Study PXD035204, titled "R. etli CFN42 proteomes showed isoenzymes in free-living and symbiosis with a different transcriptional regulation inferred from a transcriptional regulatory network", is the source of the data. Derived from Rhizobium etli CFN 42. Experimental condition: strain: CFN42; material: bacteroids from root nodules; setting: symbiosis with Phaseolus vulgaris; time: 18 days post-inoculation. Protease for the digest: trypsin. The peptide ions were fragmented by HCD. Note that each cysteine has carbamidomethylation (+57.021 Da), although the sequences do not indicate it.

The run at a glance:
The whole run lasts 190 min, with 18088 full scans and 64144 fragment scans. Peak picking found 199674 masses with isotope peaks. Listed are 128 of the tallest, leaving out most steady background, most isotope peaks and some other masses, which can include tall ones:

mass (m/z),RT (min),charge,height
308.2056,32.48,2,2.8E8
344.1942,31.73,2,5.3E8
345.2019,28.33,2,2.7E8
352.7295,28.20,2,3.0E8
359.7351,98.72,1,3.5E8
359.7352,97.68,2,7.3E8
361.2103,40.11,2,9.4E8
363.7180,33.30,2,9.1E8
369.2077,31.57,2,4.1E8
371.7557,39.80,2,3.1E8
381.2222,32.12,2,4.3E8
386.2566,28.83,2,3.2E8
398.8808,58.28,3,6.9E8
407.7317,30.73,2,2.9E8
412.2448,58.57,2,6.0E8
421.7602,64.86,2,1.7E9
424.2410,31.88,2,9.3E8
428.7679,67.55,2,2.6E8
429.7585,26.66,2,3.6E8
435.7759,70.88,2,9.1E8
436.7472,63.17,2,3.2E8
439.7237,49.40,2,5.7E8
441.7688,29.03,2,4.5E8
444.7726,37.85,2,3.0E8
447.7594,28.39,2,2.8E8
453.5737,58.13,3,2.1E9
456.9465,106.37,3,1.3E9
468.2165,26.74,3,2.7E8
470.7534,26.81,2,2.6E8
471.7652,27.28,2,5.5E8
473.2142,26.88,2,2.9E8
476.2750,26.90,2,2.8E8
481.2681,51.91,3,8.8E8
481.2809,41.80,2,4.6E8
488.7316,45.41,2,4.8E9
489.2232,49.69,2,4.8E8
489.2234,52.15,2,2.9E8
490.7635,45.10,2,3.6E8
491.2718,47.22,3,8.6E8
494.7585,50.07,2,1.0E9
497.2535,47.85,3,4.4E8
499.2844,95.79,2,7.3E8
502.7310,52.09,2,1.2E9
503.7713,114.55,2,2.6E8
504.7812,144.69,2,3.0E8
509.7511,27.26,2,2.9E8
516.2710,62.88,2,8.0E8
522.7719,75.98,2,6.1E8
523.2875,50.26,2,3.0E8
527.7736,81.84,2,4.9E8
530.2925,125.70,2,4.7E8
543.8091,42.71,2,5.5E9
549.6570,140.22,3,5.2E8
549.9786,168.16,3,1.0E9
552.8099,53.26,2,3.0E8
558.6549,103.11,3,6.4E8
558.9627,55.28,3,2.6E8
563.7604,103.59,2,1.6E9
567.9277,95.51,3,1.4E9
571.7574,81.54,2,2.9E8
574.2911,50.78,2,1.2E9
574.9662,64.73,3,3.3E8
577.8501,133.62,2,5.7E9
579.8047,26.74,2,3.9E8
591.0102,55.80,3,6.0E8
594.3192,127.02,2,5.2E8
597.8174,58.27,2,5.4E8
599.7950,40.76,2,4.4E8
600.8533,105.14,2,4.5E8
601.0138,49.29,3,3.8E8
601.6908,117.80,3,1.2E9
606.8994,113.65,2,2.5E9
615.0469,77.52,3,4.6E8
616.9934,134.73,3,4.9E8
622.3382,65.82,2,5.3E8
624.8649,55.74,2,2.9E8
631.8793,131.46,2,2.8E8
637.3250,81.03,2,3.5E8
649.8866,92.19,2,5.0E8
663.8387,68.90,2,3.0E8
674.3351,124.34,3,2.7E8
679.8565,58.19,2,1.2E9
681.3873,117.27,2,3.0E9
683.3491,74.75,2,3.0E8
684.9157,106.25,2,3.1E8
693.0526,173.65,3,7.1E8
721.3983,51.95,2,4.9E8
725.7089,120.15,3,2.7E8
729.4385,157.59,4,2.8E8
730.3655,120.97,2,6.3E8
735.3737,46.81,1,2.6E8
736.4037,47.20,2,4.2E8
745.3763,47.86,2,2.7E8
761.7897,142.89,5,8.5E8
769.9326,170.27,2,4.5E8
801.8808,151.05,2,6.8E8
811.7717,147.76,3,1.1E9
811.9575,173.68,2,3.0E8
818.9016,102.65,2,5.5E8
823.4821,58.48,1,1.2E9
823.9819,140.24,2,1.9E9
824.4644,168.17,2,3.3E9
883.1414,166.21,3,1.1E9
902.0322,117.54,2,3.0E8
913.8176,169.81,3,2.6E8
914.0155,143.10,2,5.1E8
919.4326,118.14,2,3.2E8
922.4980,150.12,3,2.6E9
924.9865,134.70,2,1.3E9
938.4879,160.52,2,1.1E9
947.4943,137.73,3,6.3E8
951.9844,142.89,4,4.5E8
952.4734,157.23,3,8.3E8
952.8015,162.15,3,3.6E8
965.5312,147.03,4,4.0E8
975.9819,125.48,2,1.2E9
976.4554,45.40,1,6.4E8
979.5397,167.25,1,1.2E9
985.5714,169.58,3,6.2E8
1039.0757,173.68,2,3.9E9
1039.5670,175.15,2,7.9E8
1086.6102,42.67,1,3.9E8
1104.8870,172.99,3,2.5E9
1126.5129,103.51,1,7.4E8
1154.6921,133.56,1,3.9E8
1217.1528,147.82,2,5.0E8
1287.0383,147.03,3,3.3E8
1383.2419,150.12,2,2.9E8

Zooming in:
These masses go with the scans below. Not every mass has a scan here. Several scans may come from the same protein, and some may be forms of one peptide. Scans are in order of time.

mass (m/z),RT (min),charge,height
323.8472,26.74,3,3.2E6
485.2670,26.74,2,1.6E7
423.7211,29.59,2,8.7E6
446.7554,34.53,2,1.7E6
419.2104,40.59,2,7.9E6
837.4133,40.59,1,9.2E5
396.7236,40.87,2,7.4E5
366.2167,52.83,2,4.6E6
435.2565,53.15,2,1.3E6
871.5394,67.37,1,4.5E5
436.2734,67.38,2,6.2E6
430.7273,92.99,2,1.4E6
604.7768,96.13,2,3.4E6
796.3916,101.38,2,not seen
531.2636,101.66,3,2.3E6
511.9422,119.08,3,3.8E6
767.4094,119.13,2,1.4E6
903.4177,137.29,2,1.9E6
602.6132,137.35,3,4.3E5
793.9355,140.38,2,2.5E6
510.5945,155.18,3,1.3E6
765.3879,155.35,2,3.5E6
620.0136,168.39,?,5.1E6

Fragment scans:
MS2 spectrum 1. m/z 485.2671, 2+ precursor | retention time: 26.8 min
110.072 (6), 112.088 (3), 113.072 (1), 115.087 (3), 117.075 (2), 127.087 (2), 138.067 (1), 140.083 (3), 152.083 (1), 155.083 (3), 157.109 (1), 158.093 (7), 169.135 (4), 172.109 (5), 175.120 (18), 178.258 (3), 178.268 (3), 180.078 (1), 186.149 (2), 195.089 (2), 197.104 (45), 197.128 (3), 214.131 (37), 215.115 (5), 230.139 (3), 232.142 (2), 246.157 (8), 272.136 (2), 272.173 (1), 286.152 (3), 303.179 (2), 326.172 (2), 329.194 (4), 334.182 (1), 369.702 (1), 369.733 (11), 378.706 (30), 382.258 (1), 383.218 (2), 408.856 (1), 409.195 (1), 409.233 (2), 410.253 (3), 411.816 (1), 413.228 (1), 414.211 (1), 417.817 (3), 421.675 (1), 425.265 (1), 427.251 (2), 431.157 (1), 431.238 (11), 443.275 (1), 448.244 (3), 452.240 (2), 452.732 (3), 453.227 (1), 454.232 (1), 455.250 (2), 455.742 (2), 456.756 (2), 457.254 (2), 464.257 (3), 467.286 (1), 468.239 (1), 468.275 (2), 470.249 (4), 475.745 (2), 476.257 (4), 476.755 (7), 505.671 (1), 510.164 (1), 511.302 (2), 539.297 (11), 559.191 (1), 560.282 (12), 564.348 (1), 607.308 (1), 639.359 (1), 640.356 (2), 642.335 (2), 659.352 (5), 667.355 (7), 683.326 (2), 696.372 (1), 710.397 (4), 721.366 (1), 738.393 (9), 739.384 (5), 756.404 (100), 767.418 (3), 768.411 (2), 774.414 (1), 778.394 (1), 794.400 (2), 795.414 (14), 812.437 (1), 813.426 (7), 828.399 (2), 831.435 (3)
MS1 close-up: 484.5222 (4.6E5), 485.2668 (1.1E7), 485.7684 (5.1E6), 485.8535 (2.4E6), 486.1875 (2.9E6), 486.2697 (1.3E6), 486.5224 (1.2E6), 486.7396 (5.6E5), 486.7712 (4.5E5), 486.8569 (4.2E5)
Assignment: GRPVEQAGR [0.99]
Fragment matches: 112.088 is immonium R-NH3 | 157.109 is y1-H2O | 158.093 is y1-NH3 | 169.135 is internal-PV-CO | 175.120 is y1 | 197.104 is b2-NH3 | 197.128 is internal-PV | 214.131 is b2 | 215.115 is y2-NH3 | 232.142 is y2 | 286.152 is y3-NH3 | 303.179 is y3 | 326.172 is internal-PVE | 334.182 is b6(2+) | 369.702 is b7(2+) | 378.706 is y7(2+) | 382.258 is a4 | 410.253 is b4 | 413.228 is y4-H2O | 414.211 is y4-NH3 | 431.238 is y4 | 448.244 is y8-NH3(2+) | 454.232 is internal-PVEQ | 456.756 is y8(2+) | 457.254 is y8(2+) M+1 | 476.257 is parent-H2O(2+) | 476.755 is parent-NH3(2+) | 511.302 is a5 | 539.297 is b5 | 560.282 is y5 | 639.359 is a6 | 659.352 is y6 | 667.355 is b6 | 710.397 is a7 | 721.366 is b7-NH3 | 738.393 is b7 | 739.384 is y7-NH3 | 756.404 is y7 | 767.418 is a8 | 778.394 is b8-NH3 | 795.414 is b8

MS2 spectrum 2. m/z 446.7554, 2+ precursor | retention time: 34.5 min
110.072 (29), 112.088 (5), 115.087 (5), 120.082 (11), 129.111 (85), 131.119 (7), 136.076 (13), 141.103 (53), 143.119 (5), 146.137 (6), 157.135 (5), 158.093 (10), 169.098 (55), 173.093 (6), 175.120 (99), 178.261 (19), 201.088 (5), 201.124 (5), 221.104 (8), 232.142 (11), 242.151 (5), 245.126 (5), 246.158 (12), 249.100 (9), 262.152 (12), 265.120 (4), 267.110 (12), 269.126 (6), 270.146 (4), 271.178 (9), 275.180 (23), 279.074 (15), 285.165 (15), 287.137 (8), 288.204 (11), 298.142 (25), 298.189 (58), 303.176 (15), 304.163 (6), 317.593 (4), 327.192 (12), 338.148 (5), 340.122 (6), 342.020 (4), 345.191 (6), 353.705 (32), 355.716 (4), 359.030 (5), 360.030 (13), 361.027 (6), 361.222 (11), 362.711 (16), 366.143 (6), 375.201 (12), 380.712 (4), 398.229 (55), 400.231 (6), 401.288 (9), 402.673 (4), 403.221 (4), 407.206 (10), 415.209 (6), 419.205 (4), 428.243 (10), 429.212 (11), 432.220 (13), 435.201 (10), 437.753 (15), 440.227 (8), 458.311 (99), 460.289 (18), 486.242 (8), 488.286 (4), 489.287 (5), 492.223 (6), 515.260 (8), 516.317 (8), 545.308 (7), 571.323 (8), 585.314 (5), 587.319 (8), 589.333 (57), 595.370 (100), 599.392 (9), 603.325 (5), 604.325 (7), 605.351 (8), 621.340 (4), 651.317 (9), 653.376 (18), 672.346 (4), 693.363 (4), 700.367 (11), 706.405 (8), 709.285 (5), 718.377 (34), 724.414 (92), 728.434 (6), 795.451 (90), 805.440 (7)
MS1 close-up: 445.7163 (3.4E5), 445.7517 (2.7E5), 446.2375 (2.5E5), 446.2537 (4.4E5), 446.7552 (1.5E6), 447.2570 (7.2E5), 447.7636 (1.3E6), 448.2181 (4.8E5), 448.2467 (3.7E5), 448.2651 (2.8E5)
Assignment: PAEHGILR [0.99]
Fragment matches: 110.072 is immonium H | 112.088 is immonium R-NH3 | 141.103 is a2 | 158.093 is y1-NH3 | 169.098 is b2 | 173.093 is internal-AE-CO | 175.120 is y1 | 201.088 is internal-AE | 249.100 is internal-EH-H2O | 267.110 is internal-EH | 270.146 is a3 | 271.178 is y2-NH3 | 288.204 is y2 | 298.142 is b3 | 298.189 is y5(2+) | 338.148 is internal-AEH | 353.705 is y6-H2O(2+) | 362.711 is y6(2+) | 398.229 is y7(2+) | 401.288 is y3 | 407.206 is a4 | 435.201 is b4 | 437.753 is parent-H2O(2+) | 458.311 is y4 | 492.223 is b5 | 595.370 is y5 | 706.405 is y6-H2O | 724.414 is y6 | 795.451 is y7

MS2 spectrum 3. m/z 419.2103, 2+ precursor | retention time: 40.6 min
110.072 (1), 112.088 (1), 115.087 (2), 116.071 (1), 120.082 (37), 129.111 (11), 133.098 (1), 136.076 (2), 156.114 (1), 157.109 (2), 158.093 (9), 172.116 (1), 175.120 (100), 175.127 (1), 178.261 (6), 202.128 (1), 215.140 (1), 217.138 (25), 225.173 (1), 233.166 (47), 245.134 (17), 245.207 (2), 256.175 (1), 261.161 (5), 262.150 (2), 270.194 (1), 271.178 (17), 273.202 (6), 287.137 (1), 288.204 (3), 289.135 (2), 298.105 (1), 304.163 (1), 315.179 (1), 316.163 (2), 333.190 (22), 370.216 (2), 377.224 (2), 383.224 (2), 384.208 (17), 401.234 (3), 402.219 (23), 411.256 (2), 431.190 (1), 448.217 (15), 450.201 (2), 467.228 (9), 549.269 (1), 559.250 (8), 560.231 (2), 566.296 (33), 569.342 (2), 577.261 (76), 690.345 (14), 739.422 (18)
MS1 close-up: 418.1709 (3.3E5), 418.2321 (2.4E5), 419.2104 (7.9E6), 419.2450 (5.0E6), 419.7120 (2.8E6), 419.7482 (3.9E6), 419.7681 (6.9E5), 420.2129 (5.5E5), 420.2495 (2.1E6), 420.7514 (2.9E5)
Assignment: FIEDASR [0.99]
Fragment matches: 112.088 is immonium R-NH3 | 120.082 is immonium F | 157.109 is y1-H2O | 158.093 is y1-NH3 | 175.120 is y1 | 233.166 is a2 | 261.161 is b2 | 262.150 is y2 | 289.135 is y5(2+) | 315.179 is y3-H2O | 316.163 is y3-NH3 | 333.190 is y3 | 431.190 is y4-NH3 | 448.217 is y4 | 559.250 is y5-H2O | 560.231 is y5-NH3 | 577.261 is y5 | 690.345 is y6

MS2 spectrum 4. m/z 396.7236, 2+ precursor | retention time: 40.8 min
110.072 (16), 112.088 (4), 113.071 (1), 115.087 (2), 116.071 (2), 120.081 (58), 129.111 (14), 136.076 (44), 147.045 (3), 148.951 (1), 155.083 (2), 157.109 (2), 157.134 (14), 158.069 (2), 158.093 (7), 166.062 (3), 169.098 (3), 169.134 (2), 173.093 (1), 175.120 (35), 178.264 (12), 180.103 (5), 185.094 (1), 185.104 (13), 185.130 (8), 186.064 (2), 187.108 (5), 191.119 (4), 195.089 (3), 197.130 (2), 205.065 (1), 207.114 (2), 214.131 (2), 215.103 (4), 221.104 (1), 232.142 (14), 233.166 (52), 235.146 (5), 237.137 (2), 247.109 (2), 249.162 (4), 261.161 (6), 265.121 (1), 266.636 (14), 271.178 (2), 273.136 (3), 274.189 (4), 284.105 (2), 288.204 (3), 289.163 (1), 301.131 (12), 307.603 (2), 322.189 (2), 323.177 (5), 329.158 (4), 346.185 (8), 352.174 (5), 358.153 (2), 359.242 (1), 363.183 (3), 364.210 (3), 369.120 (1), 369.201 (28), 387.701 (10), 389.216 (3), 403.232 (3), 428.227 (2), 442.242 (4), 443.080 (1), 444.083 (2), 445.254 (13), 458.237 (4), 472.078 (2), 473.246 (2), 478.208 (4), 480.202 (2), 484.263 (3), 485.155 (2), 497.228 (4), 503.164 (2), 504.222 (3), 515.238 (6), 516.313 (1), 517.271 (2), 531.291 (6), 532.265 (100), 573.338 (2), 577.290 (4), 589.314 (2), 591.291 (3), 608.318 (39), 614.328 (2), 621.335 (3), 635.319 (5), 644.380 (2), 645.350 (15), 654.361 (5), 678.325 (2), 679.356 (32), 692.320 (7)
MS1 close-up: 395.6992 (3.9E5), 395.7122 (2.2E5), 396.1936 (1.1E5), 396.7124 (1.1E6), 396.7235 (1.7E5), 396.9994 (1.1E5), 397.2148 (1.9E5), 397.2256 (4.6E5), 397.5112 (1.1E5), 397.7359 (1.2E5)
Assignment: IAYVNGR [0.99]
Fragment matches: 112.088 is immonium R-NH3 | 136.076 is immonium Y | 157.109 is y1-H2O | 157.134 is a2 | 158.093 is y1-NH3 | 175.120 is y1 | 185.130 is b2 | 214.131 is y2-H2O | 232.142 is y2 | 329.158 is y3-NH3 | 346.185 is y3 | 428.227 is y4-NH3 | 445.254 is y4 | 591.291 is y5-NH3 | 608.318 is y5 | 679.356 is y6

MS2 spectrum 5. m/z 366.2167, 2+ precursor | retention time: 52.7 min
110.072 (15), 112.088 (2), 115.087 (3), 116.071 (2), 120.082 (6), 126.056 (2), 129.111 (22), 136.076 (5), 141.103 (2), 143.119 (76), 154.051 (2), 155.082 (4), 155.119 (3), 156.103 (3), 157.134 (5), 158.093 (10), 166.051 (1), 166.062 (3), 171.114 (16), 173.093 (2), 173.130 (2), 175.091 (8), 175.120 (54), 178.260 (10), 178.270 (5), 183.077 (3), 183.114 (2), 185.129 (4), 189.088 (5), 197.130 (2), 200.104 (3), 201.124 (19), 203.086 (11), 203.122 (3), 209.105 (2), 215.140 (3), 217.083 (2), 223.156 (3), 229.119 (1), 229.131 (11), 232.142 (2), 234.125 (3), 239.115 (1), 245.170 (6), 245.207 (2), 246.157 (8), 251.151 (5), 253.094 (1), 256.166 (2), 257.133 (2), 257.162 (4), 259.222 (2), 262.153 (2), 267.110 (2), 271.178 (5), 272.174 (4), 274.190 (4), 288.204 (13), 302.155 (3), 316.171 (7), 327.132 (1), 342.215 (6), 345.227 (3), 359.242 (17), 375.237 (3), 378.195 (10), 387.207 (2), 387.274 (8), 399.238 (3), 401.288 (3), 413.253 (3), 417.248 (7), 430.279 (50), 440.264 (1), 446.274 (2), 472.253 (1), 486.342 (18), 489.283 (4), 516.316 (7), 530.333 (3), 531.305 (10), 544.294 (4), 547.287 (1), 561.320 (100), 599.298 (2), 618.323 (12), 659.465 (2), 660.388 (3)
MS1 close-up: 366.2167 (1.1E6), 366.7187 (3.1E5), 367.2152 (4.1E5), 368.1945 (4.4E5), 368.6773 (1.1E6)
Assignment: AVMALAR [0.99]
Fragment matches: 112.088 is immonium R-NH3 | 143.119 is a2 | 157.134 is internal-AL-CO | 158.093 is y1-NH3 | 171.114 is b2 | 175.091 is internal-MA-CO | 175.120 is y1 | 185.129 is internal-AL | 203.086 is internal-MA | 229.131 is y2-NH3 | 246.157 is y2 | 256.166 is internal-ALA | 302.155 is b3 | 316.171 is internal-MAL | 342.215 is y3-NH3 | 359.242 is y3 | 387.207 is internal-MALA | 413.253 is y4-NH3 | 430.279 is y4 | 544.294 is y5-NH3 | 561.320 is y5 | 660.388 is y6

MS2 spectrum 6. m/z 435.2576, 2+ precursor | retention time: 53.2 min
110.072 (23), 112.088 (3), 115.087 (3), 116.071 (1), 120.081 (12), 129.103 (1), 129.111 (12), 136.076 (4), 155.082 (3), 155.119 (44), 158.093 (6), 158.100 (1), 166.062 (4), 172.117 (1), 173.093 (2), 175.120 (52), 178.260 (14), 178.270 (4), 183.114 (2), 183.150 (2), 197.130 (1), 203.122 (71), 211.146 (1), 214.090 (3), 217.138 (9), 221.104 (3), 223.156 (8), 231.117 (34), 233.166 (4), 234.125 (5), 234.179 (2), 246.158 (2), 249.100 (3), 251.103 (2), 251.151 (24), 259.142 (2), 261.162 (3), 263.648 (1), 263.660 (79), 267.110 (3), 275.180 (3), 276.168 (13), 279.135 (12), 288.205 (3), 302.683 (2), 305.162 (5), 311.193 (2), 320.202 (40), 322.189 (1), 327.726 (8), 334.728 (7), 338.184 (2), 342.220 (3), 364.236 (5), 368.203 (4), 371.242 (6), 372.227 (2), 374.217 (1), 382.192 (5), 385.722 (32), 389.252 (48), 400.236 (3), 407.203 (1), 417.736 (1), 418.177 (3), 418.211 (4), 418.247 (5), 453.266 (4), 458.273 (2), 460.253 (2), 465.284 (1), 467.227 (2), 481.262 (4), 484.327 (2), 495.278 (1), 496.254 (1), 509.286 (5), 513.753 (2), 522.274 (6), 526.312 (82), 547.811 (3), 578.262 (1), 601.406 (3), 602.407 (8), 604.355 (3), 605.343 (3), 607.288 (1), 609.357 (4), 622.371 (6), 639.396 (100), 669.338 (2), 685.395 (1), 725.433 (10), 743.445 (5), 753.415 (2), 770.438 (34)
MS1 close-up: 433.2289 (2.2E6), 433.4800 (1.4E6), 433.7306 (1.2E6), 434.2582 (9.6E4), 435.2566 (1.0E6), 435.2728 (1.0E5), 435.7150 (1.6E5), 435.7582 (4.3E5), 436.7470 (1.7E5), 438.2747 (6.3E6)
Assignment: VMLHLTR [0.99]
Fragment matches: 110.072 is immonium H | 112.088 is immonium R-NH3 | 158.093 is y1-NH3 | 175.120 is y1 | 203.122 is a2 | 223.156 is internal-LH-CO | 231.117 is b2 | 251.151 is internal-LH | 259.142 is y2-NH3 | 263.660 is y4(2+) | 276.168 is y2 | 311.193 is y5-H2O(2+) | 320.202 is y5(2+) | 364.236 is internal-LHL | 371.242 is y3-H2O | 372.227 is y3-NH3 | 382.192 is internal-MLH | 385.722 is y6(2+) | 389.252 is y3 | 453.266 is a4 | 465.284 is internal-LHLT | 481.262 is b4 | 495.278 is internal-MLHL | 509.286 is y4-NH3 | 526.312 is y4 | 622.371 is y5-NH3 | 639.396 is y5 | 753.415 is y6-NH3 | 770.438 is y6

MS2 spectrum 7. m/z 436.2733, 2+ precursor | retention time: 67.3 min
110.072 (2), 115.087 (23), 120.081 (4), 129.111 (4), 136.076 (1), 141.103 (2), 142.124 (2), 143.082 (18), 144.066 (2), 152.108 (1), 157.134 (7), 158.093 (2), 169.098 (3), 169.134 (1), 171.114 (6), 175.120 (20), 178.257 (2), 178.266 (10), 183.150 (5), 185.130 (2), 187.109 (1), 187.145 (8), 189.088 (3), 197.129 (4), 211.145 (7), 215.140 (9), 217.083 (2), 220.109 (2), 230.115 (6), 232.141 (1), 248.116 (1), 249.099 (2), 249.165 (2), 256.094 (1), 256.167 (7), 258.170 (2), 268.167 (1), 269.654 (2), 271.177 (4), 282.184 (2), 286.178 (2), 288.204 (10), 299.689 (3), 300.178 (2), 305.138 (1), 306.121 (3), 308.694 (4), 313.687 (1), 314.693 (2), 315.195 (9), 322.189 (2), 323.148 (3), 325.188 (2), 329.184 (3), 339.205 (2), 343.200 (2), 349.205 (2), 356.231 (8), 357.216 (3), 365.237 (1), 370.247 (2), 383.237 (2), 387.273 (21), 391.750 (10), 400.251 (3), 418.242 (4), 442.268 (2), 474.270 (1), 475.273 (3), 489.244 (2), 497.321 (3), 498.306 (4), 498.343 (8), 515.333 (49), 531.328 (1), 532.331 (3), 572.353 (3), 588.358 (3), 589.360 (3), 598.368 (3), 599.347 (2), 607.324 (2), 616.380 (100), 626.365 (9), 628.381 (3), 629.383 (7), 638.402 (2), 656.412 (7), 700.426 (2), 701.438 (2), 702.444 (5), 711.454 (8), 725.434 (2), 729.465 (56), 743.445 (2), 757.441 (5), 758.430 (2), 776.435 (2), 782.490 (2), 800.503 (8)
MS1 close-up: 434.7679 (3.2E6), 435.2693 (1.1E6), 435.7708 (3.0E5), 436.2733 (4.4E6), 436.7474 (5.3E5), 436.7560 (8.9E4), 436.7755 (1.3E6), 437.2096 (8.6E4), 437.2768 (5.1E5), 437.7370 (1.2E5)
Assignment: AALTQVIR [0.99]
Fragment matches: 115.087 is a2 | 143.082 is b2 | 157.134 is internal-AL-CO | 158.093 is y1-NH3 | 175.120 is y1 | 185.130 is internal-AL | 187.145 is internal-LT-CO | 197.129 is internal-LT-H2O | 215.140 is internal-LT | 230.115 is internal-TQ | 256.167 is b3 | 258.170 is y4(2+) | 268.167 is internal-ALT-H2O | 271.177 is y2-NH3 | 286.178 is internal-ALT | 288.204 is y2 | 299.689 is y5-H2O(2+) | 300.178 is y5-NH3(2+) | 308.694 is y5(2+) | 325.188 is internal-LTQ-H2O | 329.184 is internal-TQV | 339.205 is b4-H2O | 343.200 is internal-LTQ | 356.231 is y6-H2O(2+) | 357.216 is b4 | 365.237 is y6(2+) | 370.247 is y3-NH3 | 387.273 is y3 | 391.750 is y7-H2O(2+) | 442.268 is internal-LTQV | 497.321 is y4-H2O | 498.306 is y4-NH3 | 515.333 is y4 | 598.368 is y5-H2O | 616.380 is y5 | 711.454 is y6-H2O | 729.465 is y6 | 782.490 is y7-H2O | 800.503 is y7

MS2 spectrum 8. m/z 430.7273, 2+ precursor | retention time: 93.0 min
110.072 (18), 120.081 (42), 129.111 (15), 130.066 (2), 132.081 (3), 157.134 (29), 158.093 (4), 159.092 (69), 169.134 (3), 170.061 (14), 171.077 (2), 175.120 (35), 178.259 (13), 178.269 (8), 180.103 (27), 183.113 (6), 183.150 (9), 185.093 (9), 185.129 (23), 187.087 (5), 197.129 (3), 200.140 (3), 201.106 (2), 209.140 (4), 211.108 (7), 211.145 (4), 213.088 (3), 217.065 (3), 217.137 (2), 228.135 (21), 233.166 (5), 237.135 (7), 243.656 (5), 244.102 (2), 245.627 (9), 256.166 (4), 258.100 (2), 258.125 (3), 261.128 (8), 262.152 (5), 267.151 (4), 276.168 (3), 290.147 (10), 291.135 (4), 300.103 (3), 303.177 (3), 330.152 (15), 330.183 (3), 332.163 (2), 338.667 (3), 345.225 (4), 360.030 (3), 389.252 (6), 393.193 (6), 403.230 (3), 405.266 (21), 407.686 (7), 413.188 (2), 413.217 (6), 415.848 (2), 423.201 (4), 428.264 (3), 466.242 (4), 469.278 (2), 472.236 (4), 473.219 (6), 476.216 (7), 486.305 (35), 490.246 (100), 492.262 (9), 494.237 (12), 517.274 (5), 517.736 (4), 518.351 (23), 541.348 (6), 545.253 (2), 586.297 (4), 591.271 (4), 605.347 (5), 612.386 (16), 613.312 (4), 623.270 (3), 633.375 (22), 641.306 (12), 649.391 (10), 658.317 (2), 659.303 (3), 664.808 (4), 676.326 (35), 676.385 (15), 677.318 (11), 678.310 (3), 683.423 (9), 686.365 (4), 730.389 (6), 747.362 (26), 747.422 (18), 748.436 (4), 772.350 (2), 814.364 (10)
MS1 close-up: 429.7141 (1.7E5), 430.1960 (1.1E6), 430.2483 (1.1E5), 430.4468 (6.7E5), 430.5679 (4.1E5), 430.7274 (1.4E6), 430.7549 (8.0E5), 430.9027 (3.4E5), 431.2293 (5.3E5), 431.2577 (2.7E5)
Assignment: IAWPMSR [0.99]
Fragment matches: 157.134 is a2 | 158.093 is y1-NH3 | 159.092 is immonium W | 175.120 is y1 | 185.129 is b2 | 245.627 is y4(2+) | 262.152 is y2 | 330.152 is y5-NH3(2+) | 338.667 is y5(2+) | 393.193 is y3 | 472.236 is y4-H2O | 473.219 is y4-NH3 | 490.246 is y4 | 658.317 is y5-H2O | 659.303 is y5-NH3 | 676.326 is y5 | 747.362 is y6

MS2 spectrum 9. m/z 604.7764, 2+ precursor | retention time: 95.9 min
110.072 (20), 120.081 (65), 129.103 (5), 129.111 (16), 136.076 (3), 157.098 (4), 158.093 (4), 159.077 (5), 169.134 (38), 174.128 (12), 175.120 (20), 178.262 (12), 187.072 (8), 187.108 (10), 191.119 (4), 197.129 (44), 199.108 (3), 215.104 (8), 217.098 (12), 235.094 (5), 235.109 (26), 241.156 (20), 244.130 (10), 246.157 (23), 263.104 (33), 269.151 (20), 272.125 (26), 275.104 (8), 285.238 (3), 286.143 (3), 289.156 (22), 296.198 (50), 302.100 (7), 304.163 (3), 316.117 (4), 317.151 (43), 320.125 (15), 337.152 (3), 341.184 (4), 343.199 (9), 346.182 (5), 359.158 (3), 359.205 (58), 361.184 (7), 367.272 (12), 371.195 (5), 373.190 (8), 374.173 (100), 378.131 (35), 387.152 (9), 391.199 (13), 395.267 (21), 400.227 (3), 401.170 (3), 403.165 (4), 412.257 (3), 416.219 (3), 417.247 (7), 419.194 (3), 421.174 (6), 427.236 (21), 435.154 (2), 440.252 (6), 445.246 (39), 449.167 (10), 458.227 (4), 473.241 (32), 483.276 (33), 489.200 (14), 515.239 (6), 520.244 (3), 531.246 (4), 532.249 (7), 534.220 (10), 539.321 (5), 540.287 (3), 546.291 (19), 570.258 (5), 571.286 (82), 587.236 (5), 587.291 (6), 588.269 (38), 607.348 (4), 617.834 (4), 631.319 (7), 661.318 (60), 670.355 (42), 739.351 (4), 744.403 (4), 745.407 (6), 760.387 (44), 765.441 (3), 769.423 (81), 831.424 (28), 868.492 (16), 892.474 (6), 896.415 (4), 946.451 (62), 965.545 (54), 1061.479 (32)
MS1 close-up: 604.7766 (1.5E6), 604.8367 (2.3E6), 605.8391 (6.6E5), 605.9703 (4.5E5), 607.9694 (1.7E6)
Assignment: FDDAVDELER [0.99]
Fragment matches: 120.081 is immonium F | 158.093 is y1-NH3 | 175.120 is y1 | 235.109 is a2 | 263.104 is b2 | 286.143 is internal-DAV | 302.100 is internal-DDA | 304.163 is y2 | 378.131 is b3 | 401.170 is internal-DDAV | 416.219 is y7(2+) | 417.247 is y3 | 421.174 is a4 | 449.167 is b4 | 531.246 is y9(2+) | 546.291 is y4 | 661.318 is y5 | 760.387 is y6 | 831.424 is y7 | 946.451 is y8 | 1061.479 is y9
Further peaks fit a co-eluting peptide: SGVPVVVPDPSR [z=2] - 244.130 is b3 | 341.184 is b4 | 359.205 is y3 | 440.252 is b5 | 539.321 is b6 | 571.286 is y5 | 670.355 is y6 | 769.423 is y7 | 868.492 is y8 | 965.545 is y9

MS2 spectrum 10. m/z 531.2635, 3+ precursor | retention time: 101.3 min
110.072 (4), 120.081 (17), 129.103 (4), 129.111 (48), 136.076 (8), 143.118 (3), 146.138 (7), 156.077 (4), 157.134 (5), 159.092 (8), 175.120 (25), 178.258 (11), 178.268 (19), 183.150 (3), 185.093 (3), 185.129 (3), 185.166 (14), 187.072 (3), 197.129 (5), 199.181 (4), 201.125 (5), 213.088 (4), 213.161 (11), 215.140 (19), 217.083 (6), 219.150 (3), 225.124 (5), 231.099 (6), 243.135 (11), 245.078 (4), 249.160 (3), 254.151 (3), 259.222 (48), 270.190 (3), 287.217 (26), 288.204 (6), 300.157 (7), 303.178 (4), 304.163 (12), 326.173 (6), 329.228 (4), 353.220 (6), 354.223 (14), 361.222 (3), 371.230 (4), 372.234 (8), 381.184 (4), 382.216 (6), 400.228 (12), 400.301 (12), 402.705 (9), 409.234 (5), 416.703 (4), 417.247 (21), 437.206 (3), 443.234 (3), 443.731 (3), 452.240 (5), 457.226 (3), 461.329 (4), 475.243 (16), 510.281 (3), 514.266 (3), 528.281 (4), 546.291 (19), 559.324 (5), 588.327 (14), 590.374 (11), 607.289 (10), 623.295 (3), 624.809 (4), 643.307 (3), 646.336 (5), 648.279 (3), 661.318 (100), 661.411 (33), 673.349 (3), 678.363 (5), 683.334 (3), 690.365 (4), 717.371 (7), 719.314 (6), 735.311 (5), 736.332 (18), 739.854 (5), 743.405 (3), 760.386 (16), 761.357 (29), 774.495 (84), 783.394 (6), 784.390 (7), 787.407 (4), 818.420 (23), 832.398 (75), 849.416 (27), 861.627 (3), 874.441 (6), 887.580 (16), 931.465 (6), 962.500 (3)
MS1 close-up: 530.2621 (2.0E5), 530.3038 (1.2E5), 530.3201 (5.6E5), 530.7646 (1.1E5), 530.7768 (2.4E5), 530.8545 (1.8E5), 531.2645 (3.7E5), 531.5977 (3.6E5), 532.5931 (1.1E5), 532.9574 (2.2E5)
Relative to scan 9, this peptide measures about 383.23 Da heavier. The peaks in common include that scan's y1, y2, y3, y4, y5 and y6. Moved by the same mass: that scan's b2 to 646.336 (b5 here), b3 to 761.357 (b6 here), b4 to 832.398 (b7 here).
Assignment: LNRFDDAVDELER [0.99]
Fragment matches: 120.081 is immonium F | 175.120 is y1 | 304.163 is y2 | 381.184 is b6(2+) | 416.703 is b7(2+) | 417.247 is y3 | 528.281 is y4-H2O | 546.291 is y4 | 643.307 is y5-H2O | 646.336 is b5 | 661.318 is y5 | 739.854 is y12(2+) | 760.386 is y6 | 761.357 is b6 | 832.398 is b7 | 931.465 is b8

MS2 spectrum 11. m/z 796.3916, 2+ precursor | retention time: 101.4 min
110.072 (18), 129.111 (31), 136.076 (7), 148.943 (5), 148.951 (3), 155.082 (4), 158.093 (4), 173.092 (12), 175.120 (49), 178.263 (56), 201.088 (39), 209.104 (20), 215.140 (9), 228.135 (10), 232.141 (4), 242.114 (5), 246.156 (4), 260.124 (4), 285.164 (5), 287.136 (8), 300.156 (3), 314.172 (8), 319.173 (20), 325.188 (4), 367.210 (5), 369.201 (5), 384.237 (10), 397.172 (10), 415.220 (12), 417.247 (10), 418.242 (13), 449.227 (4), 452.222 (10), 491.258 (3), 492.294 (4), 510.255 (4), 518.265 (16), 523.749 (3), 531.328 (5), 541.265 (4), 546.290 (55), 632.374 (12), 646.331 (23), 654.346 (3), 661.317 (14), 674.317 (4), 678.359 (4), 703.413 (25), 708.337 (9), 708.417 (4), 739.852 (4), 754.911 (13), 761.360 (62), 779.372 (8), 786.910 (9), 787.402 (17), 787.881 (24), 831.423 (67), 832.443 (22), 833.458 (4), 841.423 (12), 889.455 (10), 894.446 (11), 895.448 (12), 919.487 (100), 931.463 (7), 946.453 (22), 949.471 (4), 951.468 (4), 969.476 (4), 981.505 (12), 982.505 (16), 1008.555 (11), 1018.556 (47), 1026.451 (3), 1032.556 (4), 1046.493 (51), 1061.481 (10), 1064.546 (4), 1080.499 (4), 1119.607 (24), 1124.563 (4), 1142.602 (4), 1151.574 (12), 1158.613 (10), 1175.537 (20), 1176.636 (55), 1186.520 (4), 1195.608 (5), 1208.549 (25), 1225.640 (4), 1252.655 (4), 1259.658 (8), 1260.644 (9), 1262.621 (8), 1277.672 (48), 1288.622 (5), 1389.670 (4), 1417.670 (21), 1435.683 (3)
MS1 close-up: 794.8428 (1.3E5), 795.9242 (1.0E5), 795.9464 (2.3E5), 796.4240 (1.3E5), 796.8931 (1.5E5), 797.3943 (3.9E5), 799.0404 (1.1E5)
The same neutral mass as scan 10, at another charge and at about the same time. The peaks in common include scan 10's b5, b6, b8, y1, y3, y4, y5 and y12(2+).
Assignment: LNRFDDAVDELER [0.99]
Fragment matches: 158.093 is y1-NH3 | 175.120 is y1 | 228.135 is b2 | 287.136 is y2-NH3 | 367.210 is b3-NH3 | 384.237 is b3 | 417.247 is y3 | 523.749 is b9(2+) | 546.290 is y4 | 646.331 is b5 | 661.317 is y5 | 674.317 is y11-NH3(2+) | 739.852 is y12(2+) | 761.360 is b6 | 787.881 is parent-NH3(2+) | 831.423 is y7 | 931.463 is b8 | 946.453 is y8 | 1046.493 is b9 | 1061.481 is y9 | 1175.537 is b10 | 1208.549 is y10 | 1288.622 is b11 | 1389.670 is a12 | 1417.670 is b12
Further peaks fit a co-eluting peptide: AEITGTVSEATIVSGR [z=2] - 201.088 is b2 | 232.141 is y2 | 314.172 is b3 | 319.173 is y3 | 415.220 is b4 | 418.242 is y4 | 531.328 is y5 | 632.374 is y6 | 703.413 is y7 | 919.487 is y9 | 1018.556 is y10 | 1119.607 is y11 | 1277.672 is y13

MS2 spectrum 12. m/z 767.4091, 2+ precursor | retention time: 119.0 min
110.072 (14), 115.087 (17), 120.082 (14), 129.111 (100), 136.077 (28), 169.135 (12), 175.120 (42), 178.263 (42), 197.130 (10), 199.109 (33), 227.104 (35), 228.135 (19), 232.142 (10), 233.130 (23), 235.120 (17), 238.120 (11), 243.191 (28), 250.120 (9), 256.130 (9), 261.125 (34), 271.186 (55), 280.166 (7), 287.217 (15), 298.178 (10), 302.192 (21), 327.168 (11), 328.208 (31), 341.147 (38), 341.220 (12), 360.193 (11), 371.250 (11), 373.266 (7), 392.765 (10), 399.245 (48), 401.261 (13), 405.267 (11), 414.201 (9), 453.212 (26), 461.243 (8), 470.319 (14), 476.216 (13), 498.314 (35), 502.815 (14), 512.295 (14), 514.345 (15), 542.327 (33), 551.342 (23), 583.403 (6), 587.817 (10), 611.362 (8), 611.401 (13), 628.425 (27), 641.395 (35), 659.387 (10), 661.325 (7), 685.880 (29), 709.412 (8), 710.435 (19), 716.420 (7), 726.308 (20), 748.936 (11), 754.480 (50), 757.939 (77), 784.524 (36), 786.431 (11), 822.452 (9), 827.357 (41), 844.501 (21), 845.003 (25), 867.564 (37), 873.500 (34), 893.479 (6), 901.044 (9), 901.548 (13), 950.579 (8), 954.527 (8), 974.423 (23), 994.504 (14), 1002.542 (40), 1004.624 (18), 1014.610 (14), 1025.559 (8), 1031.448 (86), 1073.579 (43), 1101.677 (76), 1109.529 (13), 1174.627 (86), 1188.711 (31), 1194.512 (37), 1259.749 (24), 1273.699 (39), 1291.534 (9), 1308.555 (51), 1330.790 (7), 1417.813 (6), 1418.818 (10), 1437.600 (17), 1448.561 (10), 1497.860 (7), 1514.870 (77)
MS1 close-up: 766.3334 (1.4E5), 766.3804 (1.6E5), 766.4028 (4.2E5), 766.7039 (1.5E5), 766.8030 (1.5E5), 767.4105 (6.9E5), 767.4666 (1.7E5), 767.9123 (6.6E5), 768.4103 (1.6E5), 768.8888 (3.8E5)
Assignment: YPVTAEYVVSHLR [0.99]
Fragment matches: 110.072 is immonium H | 136.077 is immonium Y | 175.120 is y1 | 233.130 is a2 | 261.125 is b2 | 280.166 is internal-PVT-H2O | 298.178 is internal-PVT | 360.193 is b3 | 461.243 is b4 | 512.295 is y4 | 587.817 is y10(2+) | 611.362 is y5 | 661.325 is b6 | 685.880 is y12(2+) | 710.435 is y6 | 873.500 is y7 | 1002.542 is y8 | 1073.579 is y9 | 1174.627 is y10 | 1273.699 is y11
Further peaks fit a co-eluting peptide: FDYDGDYGTVLNR [z=2] - 659.387 is y6 | 822.452 is y7 | 994.504 is y9 | 1109.529 is y10

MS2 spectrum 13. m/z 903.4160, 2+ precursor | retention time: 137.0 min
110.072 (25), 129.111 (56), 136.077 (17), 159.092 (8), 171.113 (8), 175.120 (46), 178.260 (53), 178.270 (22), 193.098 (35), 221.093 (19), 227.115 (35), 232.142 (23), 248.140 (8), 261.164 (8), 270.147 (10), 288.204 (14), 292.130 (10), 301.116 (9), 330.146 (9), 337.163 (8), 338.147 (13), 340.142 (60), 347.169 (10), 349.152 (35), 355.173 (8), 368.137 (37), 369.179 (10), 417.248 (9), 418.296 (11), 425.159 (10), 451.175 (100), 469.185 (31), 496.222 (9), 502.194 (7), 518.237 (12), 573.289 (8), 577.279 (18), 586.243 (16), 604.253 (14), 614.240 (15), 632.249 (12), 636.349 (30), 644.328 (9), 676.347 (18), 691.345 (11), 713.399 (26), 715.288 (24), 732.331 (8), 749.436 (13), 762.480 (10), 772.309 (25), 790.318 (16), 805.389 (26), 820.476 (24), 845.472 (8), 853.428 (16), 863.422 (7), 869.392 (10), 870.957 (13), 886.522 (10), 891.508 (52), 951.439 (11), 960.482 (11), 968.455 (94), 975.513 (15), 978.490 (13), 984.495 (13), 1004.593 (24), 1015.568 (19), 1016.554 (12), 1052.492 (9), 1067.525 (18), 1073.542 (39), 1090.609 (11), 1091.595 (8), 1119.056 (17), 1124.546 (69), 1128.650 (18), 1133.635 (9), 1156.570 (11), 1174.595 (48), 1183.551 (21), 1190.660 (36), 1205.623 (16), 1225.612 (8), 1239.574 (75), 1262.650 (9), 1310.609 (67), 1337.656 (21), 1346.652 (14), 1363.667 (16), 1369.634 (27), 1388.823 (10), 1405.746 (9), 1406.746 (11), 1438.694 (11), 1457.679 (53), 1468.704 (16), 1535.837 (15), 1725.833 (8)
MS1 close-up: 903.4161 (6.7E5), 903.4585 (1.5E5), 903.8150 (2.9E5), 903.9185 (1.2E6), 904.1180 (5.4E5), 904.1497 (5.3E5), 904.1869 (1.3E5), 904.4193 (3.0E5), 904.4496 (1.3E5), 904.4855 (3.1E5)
Assignment: GYQFADGVYEVCEIR [0.99]
Fragment matches: 136.077 is immonium Y | 175.120 is y1 | 193.098 is a2 | 221.093 is b2 | 288.204 is y2 | 349.152 is b3 | 417.248 is y3 | 496.222 is b4 | 577.279 is y4 | 676.347 is y5 | 805.389 is y6 | 968.455 is y7 | 1067.525 is y8 | 1124.546 is y9 | 1239.574 is y10 | 1310.609 is y11 | 1457.679 is y12

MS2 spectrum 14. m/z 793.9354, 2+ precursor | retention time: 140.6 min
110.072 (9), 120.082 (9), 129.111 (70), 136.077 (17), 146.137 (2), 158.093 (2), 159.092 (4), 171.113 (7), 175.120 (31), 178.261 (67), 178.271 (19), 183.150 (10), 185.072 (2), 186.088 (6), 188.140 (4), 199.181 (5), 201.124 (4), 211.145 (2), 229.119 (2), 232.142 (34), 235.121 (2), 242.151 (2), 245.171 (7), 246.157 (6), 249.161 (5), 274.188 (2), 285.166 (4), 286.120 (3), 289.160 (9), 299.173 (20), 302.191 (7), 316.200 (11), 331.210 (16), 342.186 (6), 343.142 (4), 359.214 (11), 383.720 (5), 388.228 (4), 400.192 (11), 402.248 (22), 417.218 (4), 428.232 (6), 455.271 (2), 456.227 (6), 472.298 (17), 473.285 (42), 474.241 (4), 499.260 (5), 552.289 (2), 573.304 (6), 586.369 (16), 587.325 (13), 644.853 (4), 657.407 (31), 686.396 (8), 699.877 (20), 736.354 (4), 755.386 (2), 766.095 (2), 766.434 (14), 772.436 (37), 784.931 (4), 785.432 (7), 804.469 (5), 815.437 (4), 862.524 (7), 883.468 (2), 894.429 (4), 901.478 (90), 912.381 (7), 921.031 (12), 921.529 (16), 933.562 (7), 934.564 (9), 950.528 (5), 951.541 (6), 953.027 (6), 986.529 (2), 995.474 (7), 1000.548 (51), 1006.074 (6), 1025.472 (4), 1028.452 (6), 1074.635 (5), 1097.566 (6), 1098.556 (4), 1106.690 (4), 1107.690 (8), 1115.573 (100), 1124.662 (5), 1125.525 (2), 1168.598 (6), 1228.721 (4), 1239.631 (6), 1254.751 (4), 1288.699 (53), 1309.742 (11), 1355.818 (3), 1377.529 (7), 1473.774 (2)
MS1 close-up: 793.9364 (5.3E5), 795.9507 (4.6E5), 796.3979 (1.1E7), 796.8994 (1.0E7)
Assignment: no reliable match

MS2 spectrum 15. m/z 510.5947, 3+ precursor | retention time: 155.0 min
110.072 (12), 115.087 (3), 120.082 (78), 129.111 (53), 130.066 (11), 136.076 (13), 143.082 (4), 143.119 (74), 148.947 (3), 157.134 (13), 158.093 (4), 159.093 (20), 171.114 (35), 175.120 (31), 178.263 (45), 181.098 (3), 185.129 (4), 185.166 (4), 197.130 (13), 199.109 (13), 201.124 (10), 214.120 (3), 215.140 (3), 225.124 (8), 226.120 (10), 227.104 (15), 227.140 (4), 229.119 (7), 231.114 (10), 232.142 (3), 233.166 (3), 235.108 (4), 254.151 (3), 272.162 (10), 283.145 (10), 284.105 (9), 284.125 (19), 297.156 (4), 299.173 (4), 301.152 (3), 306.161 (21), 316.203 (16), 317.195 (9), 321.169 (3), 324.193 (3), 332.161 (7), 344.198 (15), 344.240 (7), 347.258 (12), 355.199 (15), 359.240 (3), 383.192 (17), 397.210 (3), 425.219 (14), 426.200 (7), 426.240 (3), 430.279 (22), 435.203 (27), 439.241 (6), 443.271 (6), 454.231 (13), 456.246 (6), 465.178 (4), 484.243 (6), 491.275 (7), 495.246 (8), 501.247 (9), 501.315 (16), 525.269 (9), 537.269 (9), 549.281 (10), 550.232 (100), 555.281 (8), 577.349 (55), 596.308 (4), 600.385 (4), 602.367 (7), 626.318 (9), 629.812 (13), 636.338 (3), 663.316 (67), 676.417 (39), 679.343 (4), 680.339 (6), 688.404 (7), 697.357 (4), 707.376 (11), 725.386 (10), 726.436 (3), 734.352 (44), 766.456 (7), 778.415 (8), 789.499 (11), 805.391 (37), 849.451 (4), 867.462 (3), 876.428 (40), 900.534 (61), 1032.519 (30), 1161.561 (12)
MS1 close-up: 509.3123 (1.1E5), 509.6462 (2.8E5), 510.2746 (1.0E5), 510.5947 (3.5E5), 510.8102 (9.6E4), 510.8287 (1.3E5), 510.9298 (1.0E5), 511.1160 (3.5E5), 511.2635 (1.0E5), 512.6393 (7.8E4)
Assignment: GITPEGVAAAIDEMR [0.99]
Fragment matches: 115.087 is internal-AA-CO | 143.082 is internal-AA | 143.119 is a2 | 157.134 is internal-AI-CO | 158.093 is y1-NH3 | 171.114 is b2 | 175.120 is y1 | 181.098 is internal-TP-H2O | 185.129 is internal-AI | 197.130 is internal-IT-H2O | 199.109 is internal-TP | 201.124 is internal-ID-CO | 214.120 is internal-AAA | 215.140 is internal-IT | 227.104 is internal-PE | 229.119 is internal-ID | 254.151 is b3-H2O | 272.162 is b3 | 284.125 is internal-PEG | 299.173 is internal-GVAA | 306.161 is y2 | 332.161 is y5(2+) | 383.192 is internal-PEGV | 435.203 is y3 | 454.231 is internal-PEGVA | 525.269 is internal-PEGVAA | 537.269 is b6-H2O | 550.232 is y4 | 555.281 is b6 | 629.812 is y12(2+) | 636.338 is b7-H2O | 663.316 is y5 | 680.339 is y13(2+) | 707.376 is b8-H2O | 725.386 is b8 | 734.352 is y6 | 778.415 is b9-H2O | 805.391 is y7 | 849.451 is b10-H2O | 867.462 is b10 | 876.428 is y8 | 1032.519 is y10 | 1161.561 is y11

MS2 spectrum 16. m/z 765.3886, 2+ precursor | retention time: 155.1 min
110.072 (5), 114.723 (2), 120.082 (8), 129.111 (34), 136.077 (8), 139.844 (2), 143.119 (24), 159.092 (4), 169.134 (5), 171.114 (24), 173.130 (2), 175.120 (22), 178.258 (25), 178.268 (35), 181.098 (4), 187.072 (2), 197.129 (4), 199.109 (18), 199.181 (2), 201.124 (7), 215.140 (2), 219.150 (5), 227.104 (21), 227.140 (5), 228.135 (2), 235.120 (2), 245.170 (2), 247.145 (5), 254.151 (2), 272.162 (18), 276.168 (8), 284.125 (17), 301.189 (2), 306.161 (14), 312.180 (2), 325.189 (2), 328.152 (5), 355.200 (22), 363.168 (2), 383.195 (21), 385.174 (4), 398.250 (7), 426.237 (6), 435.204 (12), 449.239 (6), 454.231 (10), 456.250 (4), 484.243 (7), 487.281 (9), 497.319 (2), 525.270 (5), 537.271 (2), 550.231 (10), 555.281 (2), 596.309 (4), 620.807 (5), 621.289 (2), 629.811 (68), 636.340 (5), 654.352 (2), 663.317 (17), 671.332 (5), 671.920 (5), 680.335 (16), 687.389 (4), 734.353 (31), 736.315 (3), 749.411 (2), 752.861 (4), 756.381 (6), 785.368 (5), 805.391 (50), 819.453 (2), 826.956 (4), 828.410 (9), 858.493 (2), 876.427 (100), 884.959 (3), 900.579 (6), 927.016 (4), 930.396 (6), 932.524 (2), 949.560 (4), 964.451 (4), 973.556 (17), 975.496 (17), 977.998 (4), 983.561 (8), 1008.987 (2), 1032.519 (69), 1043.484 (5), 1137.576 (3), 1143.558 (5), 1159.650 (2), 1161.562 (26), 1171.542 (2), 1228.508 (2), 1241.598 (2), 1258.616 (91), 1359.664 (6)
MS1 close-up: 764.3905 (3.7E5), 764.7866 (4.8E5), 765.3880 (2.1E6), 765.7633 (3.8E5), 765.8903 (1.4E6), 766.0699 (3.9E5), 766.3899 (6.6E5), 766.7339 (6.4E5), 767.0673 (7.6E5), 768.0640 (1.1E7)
The same neutral mass as scan 15, at another charge and at about the same time. Shared peaks include that scan's y5, y6, y7, y8, y10, y11, y12(2+) and y13(2+).
Assignment: GITPEGVAAAIDEMR [0.99]
Fragment matches: 143.119 is a2 | 171.114 is b2 | 175.120 is y1 | 181.098 is internal-TP-H2O | 187.072 is internal-EG | 197.129 is internal-IT-H2O | 199.109 is internal-TP | 215.140 is internal-IT | 227.104 is internal-PE | 228.135 is internal-GVA | 254.151 is b3-H2O | 272.162 is b3 | 284.125 is internal-PEG | 306.161 is y2 | 328.152 is internal-TPE | 383.195 is internal-PEGV | 385.174 is internal-TPEG | 435.204 is y3 | 454.231 is internal-PEGVA | 525.270 is internal-PEGVAA | 537.271 is b6-H2O | 550.231 is y4 | 555.281 is b6 | 620.807 is y12-H2O(2+) | 629.811 is y12(2+) | 636.340 is b7-H2O | 654.352 is b7 | 663.317 is y5 | 671.332 is y13-H2O(2+) | 680.335 is y13(2+) | 734.353 is y6 | 756.381 is parent-H2O(2+) | 805.391 is y7 | 876.427 is y8 | 975.496 is y9 | 1032.519 is y10 | 1143.558 is y11-H2O | 1161.562 is y11 | 1241.598 is y12-NH3 | 1258.616 is y12 | 1359.664 is y13

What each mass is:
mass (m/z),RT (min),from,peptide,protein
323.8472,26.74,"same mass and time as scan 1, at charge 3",GRPVEQAGR,Uncharacterized protein (A0AAN1EL87)
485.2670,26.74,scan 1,GRPVEQAGR,Uncharacterized protein (A0AAN1EL87)
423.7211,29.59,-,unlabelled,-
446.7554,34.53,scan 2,PAEHGILR,Probable branched-chain-amino-acid aminotransferase (Q2K8U7)
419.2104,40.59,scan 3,FIEDASR,pncA
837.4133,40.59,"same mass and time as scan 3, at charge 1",FIEDASR,pncA
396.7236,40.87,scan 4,IAYVNGR,Probable branched-chain-amino-acid aminotransferase (Q2K8U7)
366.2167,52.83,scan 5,AVMALAR,Hypothetical conserved protein (Q2KBV1)
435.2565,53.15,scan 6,VMLHLTR,Uncharacterized protein (A0AAN1EL87)
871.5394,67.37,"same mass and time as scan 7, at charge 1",AALTQVIR,Probable branched-chain-amino-acid aminotransferase (Q2K8U7)
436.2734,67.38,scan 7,AALTQVIR,Probable branched-chain-amino-acid aminotransferase (Q2K8U7)
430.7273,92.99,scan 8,IAWPMSR,Probable branched-chain-amino-acid aminotransferase (Q2K8U7)
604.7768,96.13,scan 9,FDDAVDELER,Hypothetical conserved protein (Q2KBV1)
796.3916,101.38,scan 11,LNRFDDAVDELER,Hypothetical conserved protein (Q2KBV1)
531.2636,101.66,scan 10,LNRFDDAVDELER,Hypothetical conserved protein (Q2KBV1)
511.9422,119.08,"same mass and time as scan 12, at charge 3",YPVTAEYVVSHLR,Uncharacterized protein (A0AAN1EL87)
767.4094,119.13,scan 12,YPVTAEYVVSHLR,Uncharacterized protein (A0AAN1EL87)
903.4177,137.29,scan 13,GYQFADGVYEVCEIR,Probable branched-chain-amino-acid aminotransferase (Q2K8U7)
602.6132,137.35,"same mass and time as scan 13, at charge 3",GYQFADGVYEVCEIR,Probable branched-chain-amino-acid aminotransferase (Q2K8U7)
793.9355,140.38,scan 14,unlabelled,-
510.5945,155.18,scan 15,GITPEGVAAAIDEMR,pncA
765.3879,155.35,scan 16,GITPEGVAAAIDEMR,pncA
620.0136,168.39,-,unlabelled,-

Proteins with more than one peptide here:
- Scans 1, 6 and 12: 3 peptides of Uncharacterized protein (NXC12_CH03714, A0AAN1EL87). These scans cover residues 31-59 of its 93 residues.
- Scans 2, 4, 7, 8 and 13: 5 peptides of Probable branched-chain-amino-acid aminotransferase (RHE_CH01953, Q2K8U7). These scans cover residues 4-10, 25-39, 62-76 and 201-208 of its 287 residues.
- Scans 3, 15 and 16: 2 peptides of Nicotinamidase (pncA, Q2K6E7). These scans cover residues 172-193 of its 208 residues.
- Scans 5, 9, 10 and 11: 3 peptides of Hypothetical conserved protein (RHE_CH00874, Q2KBV1). These scans cover residues 232-238 and 514-526 of its 610 residues.